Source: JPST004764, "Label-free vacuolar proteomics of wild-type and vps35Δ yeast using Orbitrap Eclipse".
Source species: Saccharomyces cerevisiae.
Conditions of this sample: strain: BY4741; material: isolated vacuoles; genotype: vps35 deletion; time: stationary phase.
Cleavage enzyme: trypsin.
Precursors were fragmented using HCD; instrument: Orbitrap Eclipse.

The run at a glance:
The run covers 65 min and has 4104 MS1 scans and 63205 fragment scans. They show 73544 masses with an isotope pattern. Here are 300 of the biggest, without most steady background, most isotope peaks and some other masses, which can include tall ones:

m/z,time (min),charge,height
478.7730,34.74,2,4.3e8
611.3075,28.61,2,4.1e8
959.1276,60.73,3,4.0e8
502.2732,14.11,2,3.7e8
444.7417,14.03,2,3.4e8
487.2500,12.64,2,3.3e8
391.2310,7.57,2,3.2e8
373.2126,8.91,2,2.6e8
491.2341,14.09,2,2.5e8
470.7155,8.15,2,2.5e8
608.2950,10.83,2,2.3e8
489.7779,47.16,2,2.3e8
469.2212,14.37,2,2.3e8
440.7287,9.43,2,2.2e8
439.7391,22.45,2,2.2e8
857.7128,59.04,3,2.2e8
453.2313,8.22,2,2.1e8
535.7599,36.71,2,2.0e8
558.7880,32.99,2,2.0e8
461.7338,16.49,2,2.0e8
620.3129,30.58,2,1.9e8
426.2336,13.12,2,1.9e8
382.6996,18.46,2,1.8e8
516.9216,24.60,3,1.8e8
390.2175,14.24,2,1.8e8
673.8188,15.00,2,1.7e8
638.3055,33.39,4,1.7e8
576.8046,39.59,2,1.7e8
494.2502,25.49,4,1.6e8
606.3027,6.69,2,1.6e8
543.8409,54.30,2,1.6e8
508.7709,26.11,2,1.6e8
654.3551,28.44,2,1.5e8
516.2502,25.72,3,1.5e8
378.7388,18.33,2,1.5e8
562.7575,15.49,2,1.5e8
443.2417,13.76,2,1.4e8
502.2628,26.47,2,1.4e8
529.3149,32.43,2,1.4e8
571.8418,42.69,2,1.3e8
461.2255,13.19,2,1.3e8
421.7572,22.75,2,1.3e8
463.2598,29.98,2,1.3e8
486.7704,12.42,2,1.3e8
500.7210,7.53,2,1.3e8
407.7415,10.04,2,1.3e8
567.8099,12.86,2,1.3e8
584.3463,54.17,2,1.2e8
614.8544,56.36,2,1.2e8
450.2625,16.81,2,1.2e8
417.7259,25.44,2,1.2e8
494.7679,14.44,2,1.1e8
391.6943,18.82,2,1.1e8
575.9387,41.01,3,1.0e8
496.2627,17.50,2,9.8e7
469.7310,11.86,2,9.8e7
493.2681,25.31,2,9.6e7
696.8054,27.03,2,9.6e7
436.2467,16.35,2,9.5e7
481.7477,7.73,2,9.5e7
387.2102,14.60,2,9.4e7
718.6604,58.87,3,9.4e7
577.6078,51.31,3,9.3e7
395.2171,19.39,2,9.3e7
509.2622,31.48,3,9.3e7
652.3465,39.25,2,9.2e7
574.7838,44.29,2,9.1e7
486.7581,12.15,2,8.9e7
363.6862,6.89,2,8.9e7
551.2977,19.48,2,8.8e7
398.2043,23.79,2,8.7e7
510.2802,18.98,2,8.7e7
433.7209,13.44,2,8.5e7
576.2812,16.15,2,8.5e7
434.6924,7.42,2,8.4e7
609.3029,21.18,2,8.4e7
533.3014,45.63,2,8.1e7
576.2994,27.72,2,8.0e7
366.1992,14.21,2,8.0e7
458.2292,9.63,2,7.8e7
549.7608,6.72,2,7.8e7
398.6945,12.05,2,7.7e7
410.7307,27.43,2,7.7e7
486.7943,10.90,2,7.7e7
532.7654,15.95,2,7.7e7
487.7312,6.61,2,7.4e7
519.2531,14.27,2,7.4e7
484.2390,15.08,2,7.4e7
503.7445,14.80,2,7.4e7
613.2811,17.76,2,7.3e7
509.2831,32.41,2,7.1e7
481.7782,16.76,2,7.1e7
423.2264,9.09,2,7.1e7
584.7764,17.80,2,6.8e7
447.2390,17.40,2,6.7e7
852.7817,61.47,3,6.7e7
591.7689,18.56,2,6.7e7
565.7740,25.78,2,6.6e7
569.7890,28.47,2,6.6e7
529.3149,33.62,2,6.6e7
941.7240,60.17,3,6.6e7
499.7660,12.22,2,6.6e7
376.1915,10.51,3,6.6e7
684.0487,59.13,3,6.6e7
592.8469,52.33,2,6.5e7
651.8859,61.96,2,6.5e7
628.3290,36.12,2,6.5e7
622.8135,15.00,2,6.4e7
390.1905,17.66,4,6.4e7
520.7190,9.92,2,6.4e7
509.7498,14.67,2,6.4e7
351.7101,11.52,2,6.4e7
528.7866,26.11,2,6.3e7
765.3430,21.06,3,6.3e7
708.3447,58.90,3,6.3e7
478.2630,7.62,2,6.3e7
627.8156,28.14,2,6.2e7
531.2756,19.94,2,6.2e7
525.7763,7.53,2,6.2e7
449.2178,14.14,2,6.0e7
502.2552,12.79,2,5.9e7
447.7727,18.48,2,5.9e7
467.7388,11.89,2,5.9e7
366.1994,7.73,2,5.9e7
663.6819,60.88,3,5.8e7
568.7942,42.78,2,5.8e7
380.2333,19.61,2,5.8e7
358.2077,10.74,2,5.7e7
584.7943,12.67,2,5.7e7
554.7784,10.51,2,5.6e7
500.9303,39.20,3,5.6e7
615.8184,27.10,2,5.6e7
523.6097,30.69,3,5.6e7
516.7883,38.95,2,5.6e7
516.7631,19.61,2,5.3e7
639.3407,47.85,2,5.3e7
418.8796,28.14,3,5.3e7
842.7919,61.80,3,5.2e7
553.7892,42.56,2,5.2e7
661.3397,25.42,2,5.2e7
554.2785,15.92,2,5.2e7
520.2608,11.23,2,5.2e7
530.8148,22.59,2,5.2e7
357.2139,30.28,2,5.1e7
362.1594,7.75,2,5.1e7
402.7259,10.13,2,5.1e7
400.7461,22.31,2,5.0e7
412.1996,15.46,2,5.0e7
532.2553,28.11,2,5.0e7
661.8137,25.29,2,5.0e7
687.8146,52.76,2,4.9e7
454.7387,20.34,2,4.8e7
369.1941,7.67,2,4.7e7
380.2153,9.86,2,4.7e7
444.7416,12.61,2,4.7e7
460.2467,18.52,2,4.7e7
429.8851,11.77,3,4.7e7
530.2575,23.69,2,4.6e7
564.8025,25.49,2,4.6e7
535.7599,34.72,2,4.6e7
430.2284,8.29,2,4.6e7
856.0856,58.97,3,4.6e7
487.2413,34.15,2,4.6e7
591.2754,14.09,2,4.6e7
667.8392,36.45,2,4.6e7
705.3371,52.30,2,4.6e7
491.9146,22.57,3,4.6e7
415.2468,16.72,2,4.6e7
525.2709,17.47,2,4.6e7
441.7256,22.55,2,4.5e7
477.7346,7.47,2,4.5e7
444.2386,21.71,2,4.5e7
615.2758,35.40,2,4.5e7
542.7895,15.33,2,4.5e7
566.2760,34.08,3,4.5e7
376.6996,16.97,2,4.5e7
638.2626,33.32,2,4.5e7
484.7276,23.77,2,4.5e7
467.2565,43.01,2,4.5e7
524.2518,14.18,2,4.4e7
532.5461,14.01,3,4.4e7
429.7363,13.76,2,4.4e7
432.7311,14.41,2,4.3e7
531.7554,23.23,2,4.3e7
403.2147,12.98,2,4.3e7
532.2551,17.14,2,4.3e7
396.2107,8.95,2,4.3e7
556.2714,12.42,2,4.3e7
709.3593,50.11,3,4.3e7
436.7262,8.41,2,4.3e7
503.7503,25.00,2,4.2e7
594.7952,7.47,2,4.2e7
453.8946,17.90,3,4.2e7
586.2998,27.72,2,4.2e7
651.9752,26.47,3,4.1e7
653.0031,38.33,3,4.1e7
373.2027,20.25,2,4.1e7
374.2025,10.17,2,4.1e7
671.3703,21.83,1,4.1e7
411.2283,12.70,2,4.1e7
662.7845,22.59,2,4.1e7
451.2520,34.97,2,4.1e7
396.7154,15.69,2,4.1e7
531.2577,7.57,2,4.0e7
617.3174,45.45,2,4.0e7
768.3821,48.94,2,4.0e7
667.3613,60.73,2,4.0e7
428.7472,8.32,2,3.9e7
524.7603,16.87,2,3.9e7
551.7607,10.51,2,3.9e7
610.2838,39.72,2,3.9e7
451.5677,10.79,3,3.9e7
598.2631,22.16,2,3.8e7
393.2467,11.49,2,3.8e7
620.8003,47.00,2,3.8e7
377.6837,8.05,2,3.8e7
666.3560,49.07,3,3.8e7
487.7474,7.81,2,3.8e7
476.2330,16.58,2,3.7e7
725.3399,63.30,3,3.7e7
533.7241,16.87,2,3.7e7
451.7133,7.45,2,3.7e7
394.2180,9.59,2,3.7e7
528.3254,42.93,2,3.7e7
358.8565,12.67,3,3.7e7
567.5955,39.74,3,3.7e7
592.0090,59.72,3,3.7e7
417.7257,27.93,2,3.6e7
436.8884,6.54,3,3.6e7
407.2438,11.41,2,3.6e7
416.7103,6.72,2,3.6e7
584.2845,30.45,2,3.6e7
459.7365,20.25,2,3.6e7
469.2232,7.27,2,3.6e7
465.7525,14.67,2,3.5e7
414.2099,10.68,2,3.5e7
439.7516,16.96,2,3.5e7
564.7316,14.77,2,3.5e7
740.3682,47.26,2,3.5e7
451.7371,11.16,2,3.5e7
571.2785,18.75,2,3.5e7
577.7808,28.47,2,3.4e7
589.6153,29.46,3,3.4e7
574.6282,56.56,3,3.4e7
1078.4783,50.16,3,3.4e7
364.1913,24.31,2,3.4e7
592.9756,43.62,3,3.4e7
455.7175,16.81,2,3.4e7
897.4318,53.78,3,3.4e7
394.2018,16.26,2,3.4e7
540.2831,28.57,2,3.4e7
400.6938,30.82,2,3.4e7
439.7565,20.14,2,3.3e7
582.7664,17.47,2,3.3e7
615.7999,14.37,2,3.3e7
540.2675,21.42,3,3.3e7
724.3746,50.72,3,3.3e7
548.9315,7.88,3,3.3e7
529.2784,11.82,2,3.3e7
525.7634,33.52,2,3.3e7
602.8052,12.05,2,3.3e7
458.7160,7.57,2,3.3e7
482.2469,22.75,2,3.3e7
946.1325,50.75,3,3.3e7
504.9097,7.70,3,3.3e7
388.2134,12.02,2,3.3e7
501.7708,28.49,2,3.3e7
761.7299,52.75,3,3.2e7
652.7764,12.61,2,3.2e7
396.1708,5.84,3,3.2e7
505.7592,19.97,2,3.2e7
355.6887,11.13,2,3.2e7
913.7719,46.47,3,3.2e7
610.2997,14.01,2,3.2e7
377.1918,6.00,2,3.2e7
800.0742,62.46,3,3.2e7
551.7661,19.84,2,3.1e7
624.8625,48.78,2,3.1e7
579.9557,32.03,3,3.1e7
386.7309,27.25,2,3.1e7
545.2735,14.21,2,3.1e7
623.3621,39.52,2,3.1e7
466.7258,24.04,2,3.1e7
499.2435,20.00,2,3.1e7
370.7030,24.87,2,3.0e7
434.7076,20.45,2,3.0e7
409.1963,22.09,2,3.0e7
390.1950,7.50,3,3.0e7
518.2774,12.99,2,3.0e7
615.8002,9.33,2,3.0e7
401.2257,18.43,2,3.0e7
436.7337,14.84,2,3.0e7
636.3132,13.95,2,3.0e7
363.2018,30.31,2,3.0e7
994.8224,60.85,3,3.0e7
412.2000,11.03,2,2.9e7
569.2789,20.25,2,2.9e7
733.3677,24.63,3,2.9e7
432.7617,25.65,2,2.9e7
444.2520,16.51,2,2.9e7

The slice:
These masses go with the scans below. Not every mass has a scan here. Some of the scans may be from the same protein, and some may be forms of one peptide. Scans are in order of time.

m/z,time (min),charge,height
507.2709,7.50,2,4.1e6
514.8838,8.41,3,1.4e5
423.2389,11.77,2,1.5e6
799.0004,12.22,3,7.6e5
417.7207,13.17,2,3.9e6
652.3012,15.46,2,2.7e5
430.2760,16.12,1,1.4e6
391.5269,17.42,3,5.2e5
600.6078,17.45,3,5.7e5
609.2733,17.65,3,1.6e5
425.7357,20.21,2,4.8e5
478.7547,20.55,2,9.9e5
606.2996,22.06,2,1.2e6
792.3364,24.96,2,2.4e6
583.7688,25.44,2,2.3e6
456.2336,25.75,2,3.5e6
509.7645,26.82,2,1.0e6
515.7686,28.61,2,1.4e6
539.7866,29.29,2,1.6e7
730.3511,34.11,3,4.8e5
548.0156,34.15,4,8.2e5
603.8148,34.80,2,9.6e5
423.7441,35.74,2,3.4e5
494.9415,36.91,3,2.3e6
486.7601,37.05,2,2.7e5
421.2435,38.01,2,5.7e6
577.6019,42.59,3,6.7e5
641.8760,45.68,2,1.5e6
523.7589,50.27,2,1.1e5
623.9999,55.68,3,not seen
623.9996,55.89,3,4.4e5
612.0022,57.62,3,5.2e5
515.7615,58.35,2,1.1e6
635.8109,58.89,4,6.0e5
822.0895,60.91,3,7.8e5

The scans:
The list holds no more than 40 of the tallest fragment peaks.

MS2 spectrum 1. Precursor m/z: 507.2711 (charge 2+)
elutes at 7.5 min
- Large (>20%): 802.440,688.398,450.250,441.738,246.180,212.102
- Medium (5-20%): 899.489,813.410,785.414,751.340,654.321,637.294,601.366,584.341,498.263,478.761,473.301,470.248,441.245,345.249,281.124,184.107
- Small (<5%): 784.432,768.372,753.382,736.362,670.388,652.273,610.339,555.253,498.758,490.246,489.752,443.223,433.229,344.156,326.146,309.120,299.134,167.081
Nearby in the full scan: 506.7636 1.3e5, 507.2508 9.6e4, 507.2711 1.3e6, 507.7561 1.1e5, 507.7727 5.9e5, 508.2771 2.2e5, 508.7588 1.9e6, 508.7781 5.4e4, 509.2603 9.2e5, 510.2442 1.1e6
Annotation: a3 at 184.107; b3 at 212.102; y2 at 246.180; int PNS-H2O at 281.124; int PNS at 299.134; b4-NH3 at 309.120; b4 at 326.146; int SQQ at 344.156; y3 at 345.249; y8-H2O++ at 441.245; y8-NH3++ at 441.738; int SQQV at 443.223; y8++ at 450.250; y9-NH3++ at 470.248; y9++ at 478.761; precursor-H2O++ at 498.263; precursor-NH3++ at 498.758; int PNSQQ at 555.253; y5-NH3 at 584.341; y5 at 601.366; b7-NH3 at 652.273; int PNSQQV at 654.321; y6-H2O at 670.388; y6 at 688.398; b8-NH3 at 751.340; y7-H2O at 784.432; y7-NH3 at 785.414; y7 at 802.440; y8 at 899.489
Candidate sequences:
1) GGPNSQQVVK (secure)
Source protein: Dipeptidyl aminopeptidase B (DAP2, P18962)

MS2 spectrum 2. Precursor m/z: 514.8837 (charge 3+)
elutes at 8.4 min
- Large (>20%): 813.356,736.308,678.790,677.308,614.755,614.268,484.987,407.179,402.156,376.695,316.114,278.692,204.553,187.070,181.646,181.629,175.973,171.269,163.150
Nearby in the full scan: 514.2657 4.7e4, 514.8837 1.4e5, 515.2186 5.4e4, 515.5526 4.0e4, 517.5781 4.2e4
Annotation: b2 at 187.070; b3 at 316.114; y7++ at 407.179; y11++ at 614.268; y12++ at 678.790; y13++ at 736.308; y7 at 813.356
Candidate sequences:
1) ADEADEVHNADNSR (favoured)
Source protein: Sterol esterase TGL1 (TGL1, P34163), if the peptide is right

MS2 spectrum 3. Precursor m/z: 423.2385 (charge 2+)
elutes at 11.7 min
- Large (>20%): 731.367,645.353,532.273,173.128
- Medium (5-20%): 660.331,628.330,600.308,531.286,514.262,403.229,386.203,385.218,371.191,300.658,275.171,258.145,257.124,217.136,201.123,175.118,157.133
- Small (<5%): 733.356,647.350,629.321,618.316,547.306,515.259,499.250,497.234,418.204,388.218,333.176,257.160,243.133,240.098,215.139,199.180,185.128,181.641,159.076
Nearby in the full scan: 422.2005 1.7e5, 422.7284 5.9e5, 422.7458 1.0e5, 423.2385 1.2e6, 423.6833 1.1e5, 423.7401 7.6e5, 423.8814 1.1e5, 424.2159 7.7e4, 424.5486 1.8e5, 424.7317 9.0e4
Annotation: a2 at 173.128; b2 at 201.123; int LE-CO at 215.139; int LE at 243.133; int QQ at 257.124; y2-H2O at 257.160; y2-NH3 at 258.145; y2 at 275.171; int LEQ at 371.191; y3-H2O at 385.218; y3-NH3 at 386.203; y3 at 403.229; int LEQQ at 499.250; y4-H2O at 514.262; y4 at 532.273; y5-NH3 at 628.330; y5 at 645.353
Candidate sequences:
1) SLLEQQK (probable)

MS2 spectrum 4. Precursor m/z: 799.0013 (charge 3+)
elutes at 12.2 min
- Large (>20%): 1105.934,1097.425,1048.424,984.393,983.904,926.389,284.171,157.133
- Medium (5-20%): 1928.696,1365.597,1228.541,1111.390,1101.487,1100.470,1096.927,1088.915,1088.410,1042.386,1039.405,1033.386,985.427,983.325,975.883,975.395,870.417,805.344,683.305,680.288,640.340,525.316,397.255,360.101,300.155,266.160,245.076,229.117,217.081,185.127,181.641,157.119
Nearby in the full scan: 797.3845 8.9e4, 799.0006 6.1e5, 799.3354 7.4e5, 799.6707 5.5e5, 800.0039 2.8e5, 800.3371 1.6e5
Annotation: a2 at 157.133; b2 at 185.127; int DT at 217.081; int ID at 229.117; int DE at 245.076; y2-H2O at 266.160; y2 at 284.171; b3 at 300.155; int DED at 360.101; y3 at 397.255; y4 at 525.316; y5 at 640.340; y11++ at 683.305; y15++ at 926.389; y16-NH3++ at 975.395; y16++ at 983.904; y17++ at 1048.424; y18-H2O++ at 1096.927; y18-NH3++ at 1097.425; y18++ at 1105.934; y10 at 1228.541; y11 at 1365.597
Candidate sequences:
1) AIDEDNENEHQDDTEDQIHK (secure)
Source protein: Sterol esterase TGL1 (TGL1, P34163)

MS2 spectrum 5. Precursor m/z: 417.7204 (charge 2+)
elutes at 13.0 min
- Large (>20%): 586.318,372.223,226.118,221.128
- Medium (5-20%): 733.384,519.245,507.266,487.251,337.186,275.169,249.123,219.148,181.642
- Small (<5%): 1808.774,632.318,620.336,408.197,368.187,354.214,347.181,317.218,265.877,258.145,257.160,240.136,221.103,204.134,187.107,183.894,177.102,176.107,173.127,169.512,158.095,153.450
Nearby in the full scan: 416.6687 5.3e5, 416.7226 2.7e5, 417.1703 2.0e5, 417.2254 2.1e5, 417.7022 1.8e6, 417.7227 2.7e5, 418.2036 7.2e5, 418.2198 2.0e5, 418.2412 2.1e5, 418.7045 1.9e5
Annotation: a2 at 221.128; int PQ at 226.118; b2 at 249.123; y2-H2O at 257.160; y2-NH3 at 258.145; y2 at 275.169; y3-H2O at 354.214; y3 at 372.223; y4 at 487.251; y5 at 586.318; y6 at 733.384
Candidate sequences:
1) TFVDPQK (secure)
Source protein: Dipeptidyl aminopeptidase B (DAP2, P18962)

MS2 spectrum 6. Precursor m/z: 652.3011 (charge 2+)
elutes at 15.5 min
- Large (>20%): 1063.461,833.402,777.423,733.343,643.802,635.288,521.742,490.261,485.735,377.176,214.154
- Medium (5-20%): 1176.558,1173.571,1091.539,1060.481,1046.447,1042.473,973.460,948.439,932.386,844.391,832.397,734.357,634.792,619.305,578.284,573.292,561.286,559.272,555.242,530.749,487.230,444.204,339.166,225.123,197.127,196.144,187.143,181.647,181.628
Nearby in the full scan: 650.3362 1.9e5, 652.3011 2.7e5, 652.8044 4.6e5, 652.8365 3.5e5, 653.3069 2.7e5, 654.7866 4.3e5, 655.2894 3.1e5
Annotation: none made
Candidate sequences: no peptide assigned

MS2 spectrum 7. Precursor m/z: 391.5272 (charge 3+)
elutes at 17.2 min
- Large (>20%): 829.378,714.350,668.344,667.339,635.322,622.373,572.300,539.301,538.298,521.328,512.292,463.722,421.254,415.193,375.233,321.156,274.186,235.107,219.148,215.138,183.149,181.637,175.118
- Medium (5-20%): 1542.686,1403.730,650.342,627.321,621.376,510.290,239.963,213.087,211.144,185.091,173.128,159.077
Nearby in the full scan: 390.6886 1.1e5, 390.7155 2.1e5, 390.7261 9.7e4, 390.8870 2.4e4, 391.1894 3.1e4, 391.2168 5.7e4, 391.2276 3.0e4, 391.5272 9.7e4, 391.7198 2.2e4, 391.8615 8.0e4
Annotation: y1 at 175.118; a2 at 219.148; y3 at 375.233; y7++ at 415.193; y8++ at 463.722; y4 at 512.292; y5 at 627.321; y6 at 714.350; y7 at 829.378
Candidate sequences:
1) VFPDSDHSIR (secure)
Source protein: Dipeptidyl aminopeptidase B (DAP2, P18962)

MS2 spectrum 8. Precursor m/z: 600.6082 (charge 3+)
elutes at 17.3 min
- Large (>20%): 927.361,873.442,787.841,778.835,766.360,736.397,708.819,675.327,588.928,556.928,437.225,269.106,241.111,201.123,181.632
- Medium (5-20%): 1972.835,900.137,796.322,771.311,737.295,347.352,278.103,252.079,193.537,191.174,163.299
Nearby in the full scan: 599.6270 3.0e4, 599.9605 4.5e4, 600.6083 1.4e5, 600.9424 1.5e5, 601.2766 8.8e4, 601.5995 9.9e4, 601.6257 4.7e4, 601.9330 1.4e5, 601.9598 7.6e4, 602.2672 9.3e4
Annotation: a2 at 241.111; b2 at 269.106; y15+++ at 556.928; y6 at 736.397; y14++ at 766.360; b9 at 927.361
Candidate sequences:
1) MHGTGDDNVHFQNSLK (uncertain)
Source protein: Dipeptidyl aminopeptidase B (DAP2, P18962), if the peptide is right

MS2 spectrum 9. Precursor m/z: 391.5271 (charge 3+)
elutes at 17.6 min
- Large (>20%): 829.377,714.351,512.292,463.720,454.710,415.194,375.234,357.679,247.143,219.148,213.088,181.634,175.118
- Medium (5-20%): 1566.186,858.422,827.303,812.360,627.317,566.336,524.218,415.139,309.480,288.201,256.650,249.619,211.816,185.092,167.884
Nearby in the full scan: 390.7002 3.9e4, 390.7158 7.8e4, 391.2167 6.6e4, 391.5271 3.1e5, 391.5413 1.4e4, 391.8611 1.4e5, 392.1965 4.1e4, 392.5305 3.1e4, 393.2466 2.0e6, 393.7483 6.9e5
Same precursor as scan 7 and at about the same time. Recurring here: scan 7's y1, y3, y4, y5, y6, y7, y7++ and y8++.
Annotation: y1 at 175.118; int PD-CO at 185.092; int PD at 213.088; a2 at 219.148; b2 at 247.143; y4++ at 256.650; y2 at 288.201; y8+++ at 309.480; y6++ at 357.679; y3 at 375.234; y7++ at 415.194; y8-H2O++ at 454.710; y8++ at 463.720; y4 at 512.292; y5 at 627.317; y6 at 714.351; y7 at 829.377
Candidate sequences:
1) VFPDSDHSIR (secure)
Source protein: Dipeptidyl aminopeptidase B (DAP2, P18962)

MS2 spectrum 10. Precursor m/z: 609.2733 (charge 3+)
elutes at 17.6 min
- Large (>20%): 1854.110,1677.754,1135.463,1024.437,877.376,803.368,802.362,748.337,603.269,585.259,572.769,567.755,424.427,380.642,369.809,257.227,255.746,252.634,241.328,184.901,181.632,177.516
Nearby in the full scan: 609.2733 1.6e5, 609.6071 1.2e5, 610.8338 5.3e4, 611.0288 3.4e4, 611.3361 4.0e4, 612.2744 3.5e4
Annotation: y4++ at 252.634; b6-H2O at 585.259; b6 at 603.269; y6 at 748.337; b8 at 802.362; b8 M+1 at 803.368; y7 at 877.376; y8 at 1024.437; y9-NH3 at 1135.463
Candidate sequences:
1) NKDGSTAQFEEDEEVK (probable)
Source protein: Endoplasmic reticulum membrane protein complex subunit 10 (EMC10, Q12025)

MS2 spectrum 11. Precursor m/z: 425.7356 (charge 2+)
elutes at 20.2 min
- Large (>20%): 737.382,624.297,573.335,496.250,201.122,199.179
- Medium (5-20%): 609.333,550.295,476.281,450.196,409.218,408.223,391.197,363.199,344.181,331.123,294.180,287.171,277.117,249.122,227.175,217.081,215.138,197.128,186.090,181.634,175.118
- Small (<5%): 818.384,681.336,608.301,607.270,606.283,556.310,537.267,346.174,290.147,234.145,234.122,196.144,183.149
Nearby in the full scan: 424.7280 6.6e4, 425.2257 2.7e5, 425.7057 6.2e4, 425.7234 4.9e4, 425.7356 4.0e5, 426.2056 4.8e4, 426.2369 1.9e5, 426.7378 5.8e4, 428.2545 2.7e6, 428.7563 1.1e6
Annotation: a2 at 199.179; int IS at 201.122; int SE at 217.081; b2 at 227.175; y2 at 294.180; int SEN at 331.123; y3-NH3 at 391.197; y3 at 408.223; y4 at 537.267; y5-H2O at 606.283; y5-NH3 at 607.270; y5 at 624.297; y6 at 737.382
Candidate sequences:
1) LISENFK (probable)
Source protein: Factor arrest protein 3 (FAR3, P46671)

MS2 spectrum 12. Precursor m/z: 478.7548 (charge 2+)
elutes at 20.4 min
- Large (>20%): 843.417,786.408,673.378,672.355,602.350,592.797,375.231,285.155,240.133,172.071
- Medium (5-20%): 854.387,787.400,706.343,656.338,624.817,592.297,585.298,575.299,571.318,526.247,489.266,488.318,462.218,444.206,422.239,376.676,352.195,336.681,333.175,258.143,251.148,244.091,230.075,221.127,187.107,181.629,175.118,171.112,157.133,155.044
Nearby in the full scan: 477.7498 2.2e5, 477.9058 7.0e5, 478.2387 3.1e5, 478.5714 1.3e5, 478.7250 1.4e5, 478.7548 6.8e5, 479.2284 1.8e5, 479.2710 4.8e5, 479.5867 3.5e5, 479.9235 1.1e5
Annotation: b2 at 171.112; y2-H2O at 258.143; b3 at 285.155; y3 at 333.175; y6++ at 336.681; y4-H2O at 444.206; y4 at 462.218; int PLEGE at 526.247; y5 at 575.299; y6 at 672.355; y8 at 843.417
Candidate sequences:
1) LGNPLEGEK (secure)
Source protein: L-lactate dehydrogenase (cytochrome) (CYB2, P00175)

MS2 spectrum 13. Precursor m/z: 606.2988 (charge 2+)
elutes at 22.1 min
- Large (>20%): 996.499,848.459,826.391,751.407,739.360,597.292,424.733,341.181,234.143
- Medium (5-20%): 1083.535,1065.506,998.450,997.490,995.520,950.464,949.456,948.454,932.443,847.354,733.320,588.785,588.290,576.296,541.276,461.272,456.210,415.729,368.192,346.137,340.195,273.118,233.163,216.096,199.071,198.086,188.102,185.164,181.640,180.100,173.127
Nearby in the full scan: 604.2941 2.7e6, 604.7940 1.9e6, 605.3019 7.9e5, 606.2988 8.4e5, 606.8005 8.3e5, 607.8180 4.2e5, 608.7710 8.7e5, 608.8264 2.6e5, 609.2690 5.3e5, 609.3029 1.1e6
Annotation: a2 at 188.102; b2-H2O at 198.086; b2-NH3 at 199.071; b2 at 216.096; y2 at 234.143; b3 at 273.118; b4-H2O at 368.192; b5-NH3 at 456.210; y4 at 461.272; y5 at 576.296; precursor-H2O++ at 597.292; b7-H2O at 733.320; y6 at 739.360; y7 at 826.391; b8-H2O at 847.354; y9 at 996.499; y10-H2O at 1065.506; y10 at 1083.535
Candidate sequences:
1) QSGISYDNLSK (secure)
Source protein: Factor arrest protein 3 (FAR3, P46671)

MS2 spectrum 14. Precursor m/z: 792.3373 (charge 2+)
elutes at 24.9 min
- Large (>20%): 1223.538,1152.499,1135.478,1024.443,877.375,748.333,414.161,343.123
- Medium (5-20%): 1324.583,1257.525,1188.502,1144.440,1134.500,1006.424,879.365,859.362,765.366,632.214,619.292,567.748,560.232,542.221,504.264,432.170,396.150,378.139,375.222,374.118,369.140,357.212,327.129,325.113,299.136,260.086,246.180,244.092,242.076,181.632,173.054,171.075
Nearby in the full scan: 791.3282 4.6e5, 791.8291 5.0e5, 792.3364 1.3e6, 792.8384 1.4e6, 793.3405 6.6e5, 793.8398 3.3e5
Relative to scan 10, this peptide measures about 242.14 Da lighter. Recurring here: that scan's y6, y7 and y8. Moved by the same mass: that scan's b8 to 560.232 (b6 here).
Annotation: b2 at 173.054; b3-H2O at 242.076; y2 at 246.180; b3 at 260.086; b4-H2O at 343.123; y3-H2O at 357.212; int EED at 374.118; y3 at 375.222; b5-H2O at 414.161; b5 at 432.170; y4 at 504.264; b6-H2O at 542.221; b6 at 560.232; y9-H2O++ at 567.748; y5 at 619.292; y6 at 748.333; y7-H2O at 859.362; y7 at 877.375; y8-H2O at 1006.424; y8 at 1024.443; y9-H2O at 1134.500; y9-NH3 at 1135.478; y9 at 1152.499; y10 at 1223.538; y11 at 1324.583
Candidate sequences:
1) DGSTAQFEEDEEVK (secure)
Source protein: Endoplasmic reticulum membrane protein complex subunit 10 (EMC10, Q12025)

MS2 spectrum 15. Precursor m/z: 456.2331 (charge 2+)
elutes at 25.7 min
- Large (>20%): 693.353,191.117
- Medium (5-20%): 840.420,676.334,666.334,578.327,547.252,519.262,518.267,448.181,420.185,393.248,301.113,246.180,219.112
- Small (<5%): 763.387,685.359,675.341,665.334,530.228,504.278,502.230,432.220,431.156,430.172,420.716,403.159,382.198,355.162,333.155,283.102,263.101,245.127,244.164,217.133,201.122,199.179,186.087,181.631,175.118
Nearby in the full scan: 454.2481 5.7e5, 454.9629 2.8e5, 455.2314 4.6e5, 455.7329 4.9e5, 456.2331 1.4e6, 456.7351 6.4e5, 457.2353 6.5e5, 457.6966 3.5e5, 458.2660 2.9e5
Annotation: int GQ at 186.087; a2 at 191.117; b2 at 219.112; y2 at 246.180; int FD at 263.101; int DGQ at 301.113; int GQF at 333.155; y3 at 393.248; y7++ at 420.716; int GQFV at 432.220; int FDGQ at 448.181; y4-NH3 at 504.278; y5 at 578.327; y6-H2O at 675.341; y6-NH3 at 676.334; y6 at 693.353; y7 at 840.420
Candidate sequences:
1) AFDGQFVK (secure)
Source protein: Dipeptidyl aminopeptidase B (DAP2, P18962)

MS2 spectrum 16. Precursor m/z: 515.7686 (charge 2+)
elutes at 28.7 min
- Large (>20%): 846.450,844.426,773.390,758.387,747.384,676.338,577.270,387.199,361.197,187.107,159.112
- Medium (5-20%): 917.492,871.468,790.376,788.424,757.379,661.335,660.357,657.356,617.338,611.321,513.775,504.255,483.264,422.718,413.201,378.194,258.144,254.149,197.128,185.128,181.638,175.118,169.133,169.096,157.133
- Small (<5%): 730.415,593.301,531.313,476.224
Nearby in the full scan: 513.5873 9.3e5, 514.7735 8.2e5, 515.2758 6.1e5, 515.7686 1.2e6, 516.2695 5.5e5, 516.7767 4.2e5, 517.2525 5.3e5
Annotation: a2 at 159.112; b2-H2O at 169.096; int PV-CO at 169.133; y1 at 175.118; b2 at 187.107; int PV at 197.128; b3 at 258.144; y2 at 361.197; y6-H2O++ at 378.194; y6++ at 387.199; int PVTD at 413.201; y7++ at 422.718; y3 at 476.224; y4 at 577.270; y5 at 676.338; y6 at 773.390; y7 at 844.426
Candidate sequences:
1) SVAPVTDWR (secure)
Source protein: Dipeptidyl aminopeptidase B (DAP2, P18962)

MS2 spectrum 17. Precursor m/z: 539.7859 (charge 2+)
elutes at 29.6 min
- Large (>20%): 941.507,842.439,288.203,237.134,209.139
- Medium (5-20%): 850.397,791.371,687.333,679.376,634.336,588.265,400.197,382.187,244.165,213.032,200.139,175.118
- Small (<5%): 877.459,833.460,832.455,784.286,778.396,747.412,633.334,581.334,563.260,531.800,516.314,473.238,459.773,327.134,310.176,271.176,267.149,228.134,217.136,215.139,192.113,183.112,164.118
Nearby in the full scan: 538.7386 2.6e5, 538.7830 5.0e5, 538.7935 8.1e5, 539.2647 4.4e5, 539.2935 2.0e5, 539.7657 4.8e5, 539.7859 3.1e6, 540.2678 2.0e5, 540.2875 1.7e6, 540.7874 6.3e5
Annotation: y1 at 175.118; a2 at 209.139; b2 at 237.134; y2-NH3 at 271.176; y2 at 288.203; int YY at 327.134; b3-H2O at 382.187; b3 at 400.197; y4 at 516.314; b4 at 563.260; y5 at 679.376; b6 at 791.371; y6 at 842.439; y7 at 941.507
Candidate sequences:
1) HVYYIDLR (secure)
Source protein: Dipeptidyl aminopeptidase B (DAP2, P18962)

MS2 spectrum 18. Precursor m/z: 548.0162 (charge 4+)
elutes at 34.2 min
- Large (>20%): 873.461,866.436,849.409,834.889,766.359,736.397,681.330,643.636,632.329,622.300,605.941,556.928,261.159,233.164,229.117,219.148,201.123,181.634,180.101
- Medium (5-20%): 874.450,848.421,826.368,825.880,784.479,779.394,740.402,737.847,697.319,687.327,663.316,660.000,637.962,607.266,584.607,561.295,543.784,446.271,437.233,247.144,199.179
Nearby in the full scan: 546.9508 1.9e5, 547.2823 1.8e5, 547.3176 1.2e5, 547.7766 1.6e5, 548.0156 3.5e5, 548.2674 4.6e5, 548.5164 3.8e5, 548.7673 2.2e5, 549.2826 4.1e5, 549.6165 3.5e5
Annotation: int SL at 201.123; a2 at 233.164; b2 at 261.159; y7++ at 437.233; y9++ at 543.784; y15+++ at 556.928; y16+++ at 605.941; y17+++ at 643.636; y18+++ at 681.330; y12++ at 687.327; y6 at 736.397; y13++ at 737.847; y14++ at 766.359; y15-H2O++ at 825.880; y15-NH3++ at 826.368; y15++ at 834.889; y7 at 873.461
Candidate sequences:
1) FLLM[Oxidation]HGTGDDNVHFQNSLK (secure)
Source protein: Dipeptidyl aminopeptidase B (DAP2, P18962)

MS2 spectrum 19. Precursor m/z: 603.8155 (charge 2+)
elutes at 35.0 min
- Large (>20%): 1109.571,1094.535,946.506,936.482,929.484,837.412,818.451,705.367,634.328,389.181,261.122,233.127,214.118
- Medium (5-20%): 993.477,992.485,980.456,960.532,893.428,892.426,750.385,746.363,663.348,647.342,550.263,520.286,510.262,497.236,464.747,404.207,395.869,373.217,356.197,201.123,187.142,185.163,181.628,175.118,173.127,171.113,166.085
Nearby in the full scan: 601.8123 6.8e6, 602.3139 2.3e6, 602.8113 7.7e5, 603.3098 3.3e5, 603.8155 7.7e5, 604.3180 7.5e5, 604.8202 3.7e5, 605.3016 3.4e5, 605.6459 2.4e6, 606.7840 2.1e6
Annotation: y1 at 175.118; a2 at 233.127; b2 at 261.122; y3 at 373.217; b3 at 389.181; y8-H2O++ at 464.747; y4 at 520.286; y5 at 634.328; y6 at 705.367; y7 at 818.451; y8-NH3 at 929.484; y8 at 946.506; y9 at 1109.571
Candidate sequences:
1) PYQIANFPTR (secure)
Source protein: Sterol esterase TGL1 (TGL1, P34163)

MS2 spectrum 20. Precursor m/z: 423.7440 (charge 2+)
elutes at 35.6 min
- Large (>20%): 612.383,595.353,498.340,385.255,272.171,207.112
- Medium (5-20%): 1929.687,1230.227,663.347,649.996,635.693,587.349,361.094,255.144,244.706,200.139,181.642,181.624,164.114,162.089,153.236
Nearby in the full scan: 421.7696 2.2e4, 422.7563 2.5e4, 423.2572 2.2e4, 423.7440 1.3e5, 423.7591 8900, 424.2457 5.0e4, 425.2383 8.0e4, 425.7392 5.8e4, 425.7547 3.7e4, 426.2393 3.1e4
Annotation: a2 at 207.112; y2-NH3 at 255.144; y2 at 272.171; y3 at 385.255; y4 at 498.340; y5-NH3 at 595.353; y5 at 612.383
Candidate sequences:
1) SFNILPR (secure)
Source protein: Sterol esterase TGL1 (TGL1, P34163)

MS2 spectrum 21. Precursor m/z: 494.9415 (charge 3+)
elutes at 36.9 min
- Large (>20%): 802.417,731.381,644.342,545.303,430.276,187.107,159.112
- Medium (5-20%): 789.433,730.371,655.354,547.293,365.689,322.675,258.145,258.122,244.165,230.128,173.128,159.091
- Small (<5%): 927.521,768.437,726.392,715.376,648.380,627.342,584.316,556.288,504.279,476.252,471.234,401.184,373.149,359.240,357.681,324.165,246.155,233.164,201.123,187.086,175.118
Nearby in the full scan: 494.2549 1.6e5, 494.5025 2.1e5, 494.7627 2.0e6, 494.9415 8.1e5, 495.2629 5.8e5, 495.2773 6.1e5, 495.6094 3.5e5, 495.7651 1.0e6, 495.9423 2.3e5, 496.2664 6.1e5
Annotation: a2 at 159.112; b2 at 187.107; y2 at 244.165; y6++ at 322.675; b3 at 324.165; int PAMT at 401.184; b4 at 471.234; y4 at 476.252; y5 at 547.293; b5 at 584.316; y6 at 644.342; b6 at 655.354; y7 at 715.376; b7 at 768.437
Candidate sequences:
1) VSHFIAIAPAMTPK (secure)
Source protein: Sterol esterase TGL1 (TGL1, P34163)

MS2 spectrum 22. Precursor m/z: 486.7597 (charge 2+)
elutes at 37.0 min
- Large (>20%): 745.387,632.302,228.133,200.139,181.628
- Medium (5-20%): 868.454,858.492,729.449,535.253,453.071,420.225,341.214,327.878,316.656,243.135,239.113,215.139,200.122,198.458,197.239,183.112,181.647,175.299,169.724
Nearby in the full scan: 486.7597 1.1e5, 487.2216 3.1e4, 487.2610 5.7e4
Annotation: a2 at 200.139; b2 at 228.133; y5++ at 316.656; b3 at 341.214; y3 at 420.225; y4 at 535.253; y5 at 632.302; y6 at 745.387
Candidate sequences:
1) NIIPDSWK (secure)
Source protein: Factor arrest protein 3 (FAR3, P46671)

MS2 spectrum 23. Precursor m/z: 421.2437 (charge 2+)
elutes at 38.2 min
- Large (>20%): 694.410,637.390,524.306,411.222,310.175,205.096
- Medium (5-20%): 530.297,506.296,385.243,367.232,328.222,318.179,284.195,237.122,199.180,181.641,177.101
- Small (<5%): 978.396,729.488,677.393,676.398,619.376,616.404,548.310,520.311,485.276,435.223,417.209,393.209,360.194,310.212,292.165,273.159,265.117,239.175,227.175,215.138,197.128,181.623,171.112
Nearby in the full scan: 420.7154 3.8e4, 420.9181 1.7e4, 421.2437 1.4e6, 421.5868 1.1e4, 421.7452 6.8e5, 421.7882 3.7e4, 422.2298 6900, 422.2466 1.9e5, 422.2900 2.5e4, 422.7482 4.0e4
Annotation: int GL at 171.112; a2 at 177.101; int LT-H2O at 197.128; int LL-CO at 199.180; b2 at 205.096; int LT at 215.138; int LL at 227.175; int TY-CO at 237.122; int TY at 265.117; int GLL at 284.195; y2-H2O at 292.165; y2 at 310.175; int LLT-H2O at 310.212; b3 at 318.179; int LLT at 328.222; int GLLT at 385.243; y3-H2O at 393.209; y3 at 411.222; y4-H2O at 506.296; y4 at 524.306; y5-H2O at 619.376; y5 at 637.390; y6-H2O at 676.398; y6 at 694.410
Candidate sequences:
1) FGLLTYK (secure)
Source protein: Dipeptidyl aminopeptidase B (DAP2, P18962)

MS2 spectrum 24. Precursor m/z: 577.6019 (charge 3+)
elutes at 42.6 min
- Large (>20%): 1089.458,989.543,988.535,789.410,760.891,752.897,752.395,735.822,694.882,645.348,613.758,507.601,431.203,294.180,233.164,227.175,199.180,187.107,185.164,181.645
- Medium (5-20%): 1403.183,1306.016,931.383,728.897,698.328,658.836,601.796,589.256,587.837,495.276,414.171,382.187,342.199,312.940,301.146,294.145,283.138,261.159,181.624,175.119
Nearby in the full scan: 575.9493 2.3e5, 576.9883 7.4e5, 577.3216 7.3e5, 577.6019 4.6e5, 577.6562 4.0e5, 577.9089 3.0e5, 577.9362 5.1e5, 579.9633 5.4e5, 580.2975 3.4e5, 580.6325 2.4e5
Annotation: a2 at 233.164; b2 at 261.159; y2 at 294.145; int LMH at 382.187; y3-NH3 at 414.171; y3 at 431.203; int LLMH at 495.276; y11++ at 613.758; y13++ at 735.822; y8 at 931.383; y10 at 1089.458
Candidate sequences:
1) FLLMHGTGDDNVHFQ (probable)
Source protein: Dipeptidyl aminopeptidase B (DAP2, P18962)

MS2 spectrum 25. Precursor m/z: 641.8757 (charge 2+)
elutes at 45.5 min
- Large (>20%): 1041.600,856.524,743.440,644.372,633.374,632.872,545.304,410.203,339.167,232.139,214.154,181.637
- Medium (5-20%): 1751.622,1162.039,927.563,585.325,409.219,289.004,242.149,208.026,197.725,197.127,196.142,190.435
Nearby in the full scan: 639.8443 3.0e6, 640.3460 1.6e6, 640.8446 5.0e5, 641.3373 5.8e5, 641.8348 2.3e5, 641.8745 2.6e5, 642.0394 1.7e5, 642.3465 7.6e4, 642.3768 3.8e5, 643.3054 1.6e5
Annotation: a2 at 214.154; y2 at 232.139; b2 at 242.149; b3-NH3 at 339.167; b4-H2O at 409.219; b4-NH3 at 410.203; y5 at 545.304; precursor-H2O++ at 632.872; precursor-H2O++ M+1 at 633.374; y6 at 644.372; y7 at 743.440; y8 at 856.524; y9 at 927.563; y10 at 1041.600
Candidate sequences:
1) QLNAIVVVVDGR (secure)
Source protein: Dipeptidyl aminopeptidase B (DAP2, P18962)

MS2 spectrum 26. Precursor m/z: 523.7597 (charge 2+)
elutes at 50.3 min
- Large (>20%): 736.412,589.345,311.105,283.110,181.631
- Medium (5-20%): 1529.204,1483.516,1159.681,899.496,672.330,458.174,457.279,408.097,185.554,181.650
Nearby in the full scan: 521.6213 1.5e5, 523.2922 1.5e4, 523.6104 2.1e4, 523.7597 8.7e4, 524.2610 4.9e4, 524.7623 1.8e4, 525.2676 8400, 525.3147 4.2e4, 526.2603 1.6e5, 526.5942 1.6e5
Annotation: a2 at 283.110; b2 at 311.105; b3 at 458.174; y5 at 589.345; y6 at 736.412
Candidate sequences:
1) M[Oxidation]YFPFLGR (probable)
Source protein: Sterol esterase TGL1 (TGL1, P34163)

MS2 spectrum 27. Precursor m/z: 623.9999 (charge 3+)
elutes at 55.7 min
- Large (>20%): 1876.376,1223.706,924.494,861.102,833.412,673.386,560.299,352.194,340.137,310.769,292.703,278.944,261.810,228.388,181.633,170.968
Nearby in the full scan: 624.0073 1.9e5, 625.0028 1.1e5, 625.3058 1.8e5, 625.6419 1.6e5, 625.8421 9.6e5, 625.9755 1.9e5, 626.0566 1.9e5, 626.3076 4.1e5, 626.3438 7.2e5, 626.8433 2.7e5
Annotation: b3 at 352.194; y5 at 560.299; y6 at 673.386; y7 at 833.412; b8 at 924.494
Candidate sequences:
1) TLHPTLFNLC[Carbamidomethyl]IDIANK (probable)
Source protein: Sterol esterase TGL1 (TGL1, P34163)

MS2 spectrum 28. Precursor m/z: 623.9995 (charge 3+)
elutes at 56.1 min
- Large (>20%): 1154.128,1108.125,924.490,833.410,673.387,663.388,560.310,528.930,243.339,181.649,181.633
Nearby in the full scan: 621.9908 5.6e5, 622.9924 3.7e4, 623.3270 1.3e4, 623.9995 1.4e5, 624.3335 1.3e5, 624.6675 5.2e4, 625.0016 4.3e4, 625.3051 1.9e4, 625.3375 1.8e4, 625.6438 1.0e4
Same precursor as scan 27 and at about the same time. Recurring here: scan 27's b8, y5, y6 and y7.
Annotation: y5 at 560.310; b6 at 663.388; y6 at 673.387; y7 at 833.410; b8 at 924.490
Candidate sequences:
1) TLHPTLFNLC[Carbamidomethyl]IDIANK (probable)
Source protein: Sterol esterase TGL1 (TGL1, P34163)

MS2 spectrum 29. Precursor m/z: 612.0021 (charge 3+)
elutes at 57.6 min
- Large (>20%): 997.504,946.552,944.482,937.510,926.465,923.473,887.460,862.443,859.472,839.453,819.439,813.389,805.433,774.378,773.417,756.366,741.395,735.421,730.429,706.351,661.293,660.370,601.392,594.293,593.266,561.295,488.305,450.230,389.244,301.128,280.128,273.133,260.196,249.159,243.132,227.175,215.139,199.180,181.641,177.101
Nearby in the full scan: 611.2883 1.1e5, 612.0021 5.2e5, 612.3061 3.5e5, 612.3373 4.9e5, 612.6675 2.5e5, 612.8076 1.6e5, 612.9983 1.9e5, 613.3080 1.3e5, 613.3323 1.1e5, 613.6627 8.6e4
Annotation: y2 at 260.196; y3 at 389.244; y4 at 488.305; int PVHDSG at 593.266; y5 at 601.392; y6 at 730.429; y13++ at 741.395; y15++ at 839.453; y7 at 859.472; b9 at 862.443
Candidate sequences:
1) GVPVHDSGLLEELVEIK (secure)
Source protein: Low glucose sensor SNF3 (SNF3, P10870)

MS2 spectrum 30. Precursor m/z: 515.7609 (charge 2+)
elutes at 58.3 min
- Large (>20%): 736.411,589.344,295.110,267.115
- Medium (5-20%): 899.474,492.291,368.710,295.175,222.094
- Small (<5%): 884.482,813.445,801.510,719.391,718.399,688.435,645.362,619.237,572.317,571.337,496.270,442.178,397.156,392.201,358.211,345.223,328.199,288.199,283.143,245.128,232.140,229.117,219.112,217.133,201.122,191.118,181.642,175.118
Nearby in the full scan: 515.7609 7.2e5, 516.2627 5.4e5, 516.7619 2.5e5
Relative to scan 26, this peptide measures about 16.00 Da lighter. The peaks in common include scan 26's y5 and y6. Moved by the same mass: scan 26's b2 to 295.110, b3 to 442.178.
Annotation: y1 at 175.118; int FP-CO at 217.133; y2 at 232.140; int FP at 245.128; a2 at 267.115; b2 at 295.110; y5++ at 295.175; y3-NH3 at 328.199; y3 at 345.223; int PFL at 358.211; y6++ at 368.710; b3 at 442.178; y4 at 492.291; y5-NH3 at 572.317; y5 at 589.344; y6-NH3 at 719.391; y6 at 736.411; y7 at 899.474
Candidate sequences:
1) MYFPFLGR (secure)
Source protein: Sterol esterase TGL1 (TGL1, P34163)

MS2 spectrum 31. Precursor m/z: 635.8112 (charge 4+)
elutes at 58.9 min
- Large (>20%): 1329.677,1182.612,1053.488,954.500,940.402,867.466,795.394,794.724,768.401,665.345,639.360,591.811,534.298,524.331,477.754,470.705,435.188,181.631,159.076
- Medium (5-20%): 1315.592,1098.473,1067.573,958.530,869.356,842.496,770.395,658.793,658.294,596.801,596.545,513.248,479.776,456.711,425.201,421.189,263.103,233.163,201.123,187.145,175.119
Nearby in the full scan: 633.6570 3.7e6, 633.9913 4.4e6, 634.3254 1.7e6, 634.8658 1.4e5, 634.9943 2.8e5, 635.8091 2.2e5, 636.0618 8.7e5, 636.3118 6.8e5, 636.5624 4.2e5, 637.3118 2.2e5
Annotation: b2 at 159.076; y1 at 175.119; int IS at 201.123; int FD at 263.103; b8-H2O++ at 425.201; y8++ at 477.754; y4 at 524.331; y9++ at 534.298; y10++ at 591.811; y5 at 639.360; y11++ at 665.345; y6 at 768.401; y20+++ at 794.724; y7 at 867.466; y8 at 954.500; b10 at 1098.473; y10 at 1182.612; y11 at 1329.677
Candidate sequences:
1) SAPTIHEMC[Carbamidomethyl]AIFDISVEDHLVR (secure)
Source protein: Sterol esterase TGL1 (TGL1, P34163)

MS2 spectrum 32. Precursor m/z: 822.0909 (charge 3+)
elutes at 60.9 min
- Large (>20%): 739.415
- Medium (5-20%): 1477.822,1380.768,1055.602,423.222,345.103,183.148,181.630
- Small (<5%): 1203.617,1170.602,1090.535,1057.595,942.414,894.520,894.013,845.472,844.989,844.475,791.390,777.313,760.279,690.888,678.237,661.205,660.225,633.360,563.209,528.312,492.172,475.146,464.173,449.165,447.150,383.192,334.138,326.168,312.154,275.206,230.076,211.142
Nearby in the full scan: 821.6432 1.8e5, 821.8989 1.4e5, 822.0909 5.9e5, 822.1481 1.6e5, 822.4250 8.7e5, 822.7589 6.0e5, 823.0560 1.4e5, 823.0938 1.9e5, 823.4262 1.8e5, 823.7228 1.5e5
Annotation: int PI-CO at 183.148; int PI at 211.142; b2 at 230.076; y2 at 275.206; int DVP at 312.154; int PID at 326.168; int DFA at 334.138; b3 at 345.103; int ADVP at 383.192; int PPID at 423.222; int DFAD at 449.165; a4 at 464.173; b4-NH3 at 475.146; b4 at 492.172; y9++ at 528.312; b5 at 563.209; y11-H2O++ at 633.360; b6-H2O at 660.225; b6-NH3 at 661.205; b6 at 678.237; y12++ at 690.888; y13++ at 739.415; b7-NH3 at 760.279; b7 at 777.313; y15++ at 844.475; y16++ at 894.013; y16++ M+1 at 894.520; y9 at 1055.602; y12 at 1380.768; y13 at 1477.822
Candidate sequences:
1) DNDFADVPIPPIDPQELEALKK (probable)
Source protein: Cytochrome c oxidase assembly factor 3, mitochondrial (COA3, Q3E7B2)

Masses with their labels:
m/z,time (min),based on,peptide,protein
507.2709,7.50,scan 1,GGPNSQQVVK,DAP2
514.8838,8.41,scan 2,ADEADEVHNADNSR (uncertain),"TGL1, if the peptide is right"
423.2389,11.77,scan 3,SLLEQQK,-
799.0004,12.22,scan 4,AIDEDNENEHQDDTEDQIHK,TGL1
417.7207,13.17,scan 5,TFVDPQK,DAP2
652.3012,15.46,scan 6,unassigned,-
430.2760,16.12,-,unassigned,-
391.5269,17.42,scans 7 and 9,VFPDSDHSIR,DAP2
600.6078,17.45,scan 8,MHGTGDDNVHFQNSLK (uncertain),"DAP2, if the peptide is right"
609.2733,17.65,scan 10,NKDGSTAQFEEDEEVK,EMC10
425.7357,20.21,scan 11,LISENFK,FAR3
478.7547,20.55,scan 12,LGNPLEGEK,CYB2
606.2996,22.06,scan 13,QSGISYDNLSK,FAR3
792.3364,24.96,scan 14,DGSTAQFEEDEEVK,EMC10
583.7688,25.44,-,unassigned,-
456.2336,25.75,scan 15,AFDGQFVK,DAP2
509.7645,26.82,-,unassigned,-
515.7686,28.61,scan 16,SVAPVTDWR,DAP2
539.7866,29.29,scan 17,HVYYIDLR,DAP2
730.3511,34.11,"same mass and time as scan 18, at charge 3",FLLM[Oxidation]HGTGDDNVHFQNSLK,DAP2
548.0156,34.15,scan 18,FLLM[Oxidation]HGTGDDNVHFQNSLK,DAP2
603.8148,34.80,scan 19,PYQIANFPTR,TGL1
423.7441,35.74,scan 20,SFNILPR,TGL1
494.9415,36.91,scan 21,VSHFIAIAPAMTPK,TGL1
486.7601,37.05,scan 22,NIIPDSWK,FAR3
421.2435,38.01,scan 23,FGLLTYK,DAP2
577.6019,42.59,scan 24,FLLMHGTGDDNVHFQ,DAP2
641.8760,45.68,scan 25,QLNAIVVVVDGR,DAP2
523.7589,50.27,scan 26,M[Oxidation]YFPFLGR,TGL1
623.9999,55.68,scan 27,TLHPTLFNLC[Carbamidomethyl]IDIANK,TGL1
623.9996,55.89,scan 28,TLHPTLFNLC[Carbamidomethyl]IDIANK,TGL1
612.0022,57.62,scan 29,GVPVHDSGLLEELVEIK,SNF3
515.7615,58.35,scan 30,MYFPFLGR,TGL1
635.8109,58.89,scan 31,SAPTIHEMC[Carbamidomethyl]AIFDISVEDHLVR,TGL1
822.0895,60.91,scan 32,DNDFADVPIPPIDPQELEALKK,COA3

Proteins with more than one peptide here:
- Scans 1, 5, 7, 9, 15, 16, 17, 18, 23, 24 and 25: 10 peptides of Dipeptidyl aminopeptidase B (DAP2, P18962). These scans cover residues 462-469, 496-502, 597-606, 619-630, 666-672, 702-710, 748-766, 783-792 and 811-818 of its 818 residues. Scan 8 may belong here too.
- Scans 4, 19, 20, 21, 26, 27, 28, 30 and 31: 7 peptides of Sterol esterase TGL1 (TGL1, P34163). These scans cover residues 1-8, 62-83, 221-234, 271-286, 293-299, 345-354 and 495-514 of its 548 residues. Scan 2 may belong here too.
- Scans 10 and 14: 2 peptides of Endoplasmic reticulum membrane protein complex subunit 10 (EMC10, Q12025). These scans cover residues 149-164 of its 205 residues.
- Scans 11, 13 and 22: 3 peptides of Factor arrest protein 3 (FAR3, P46671). These scans cover residues 43-61 and 77-83 of its 204 residues.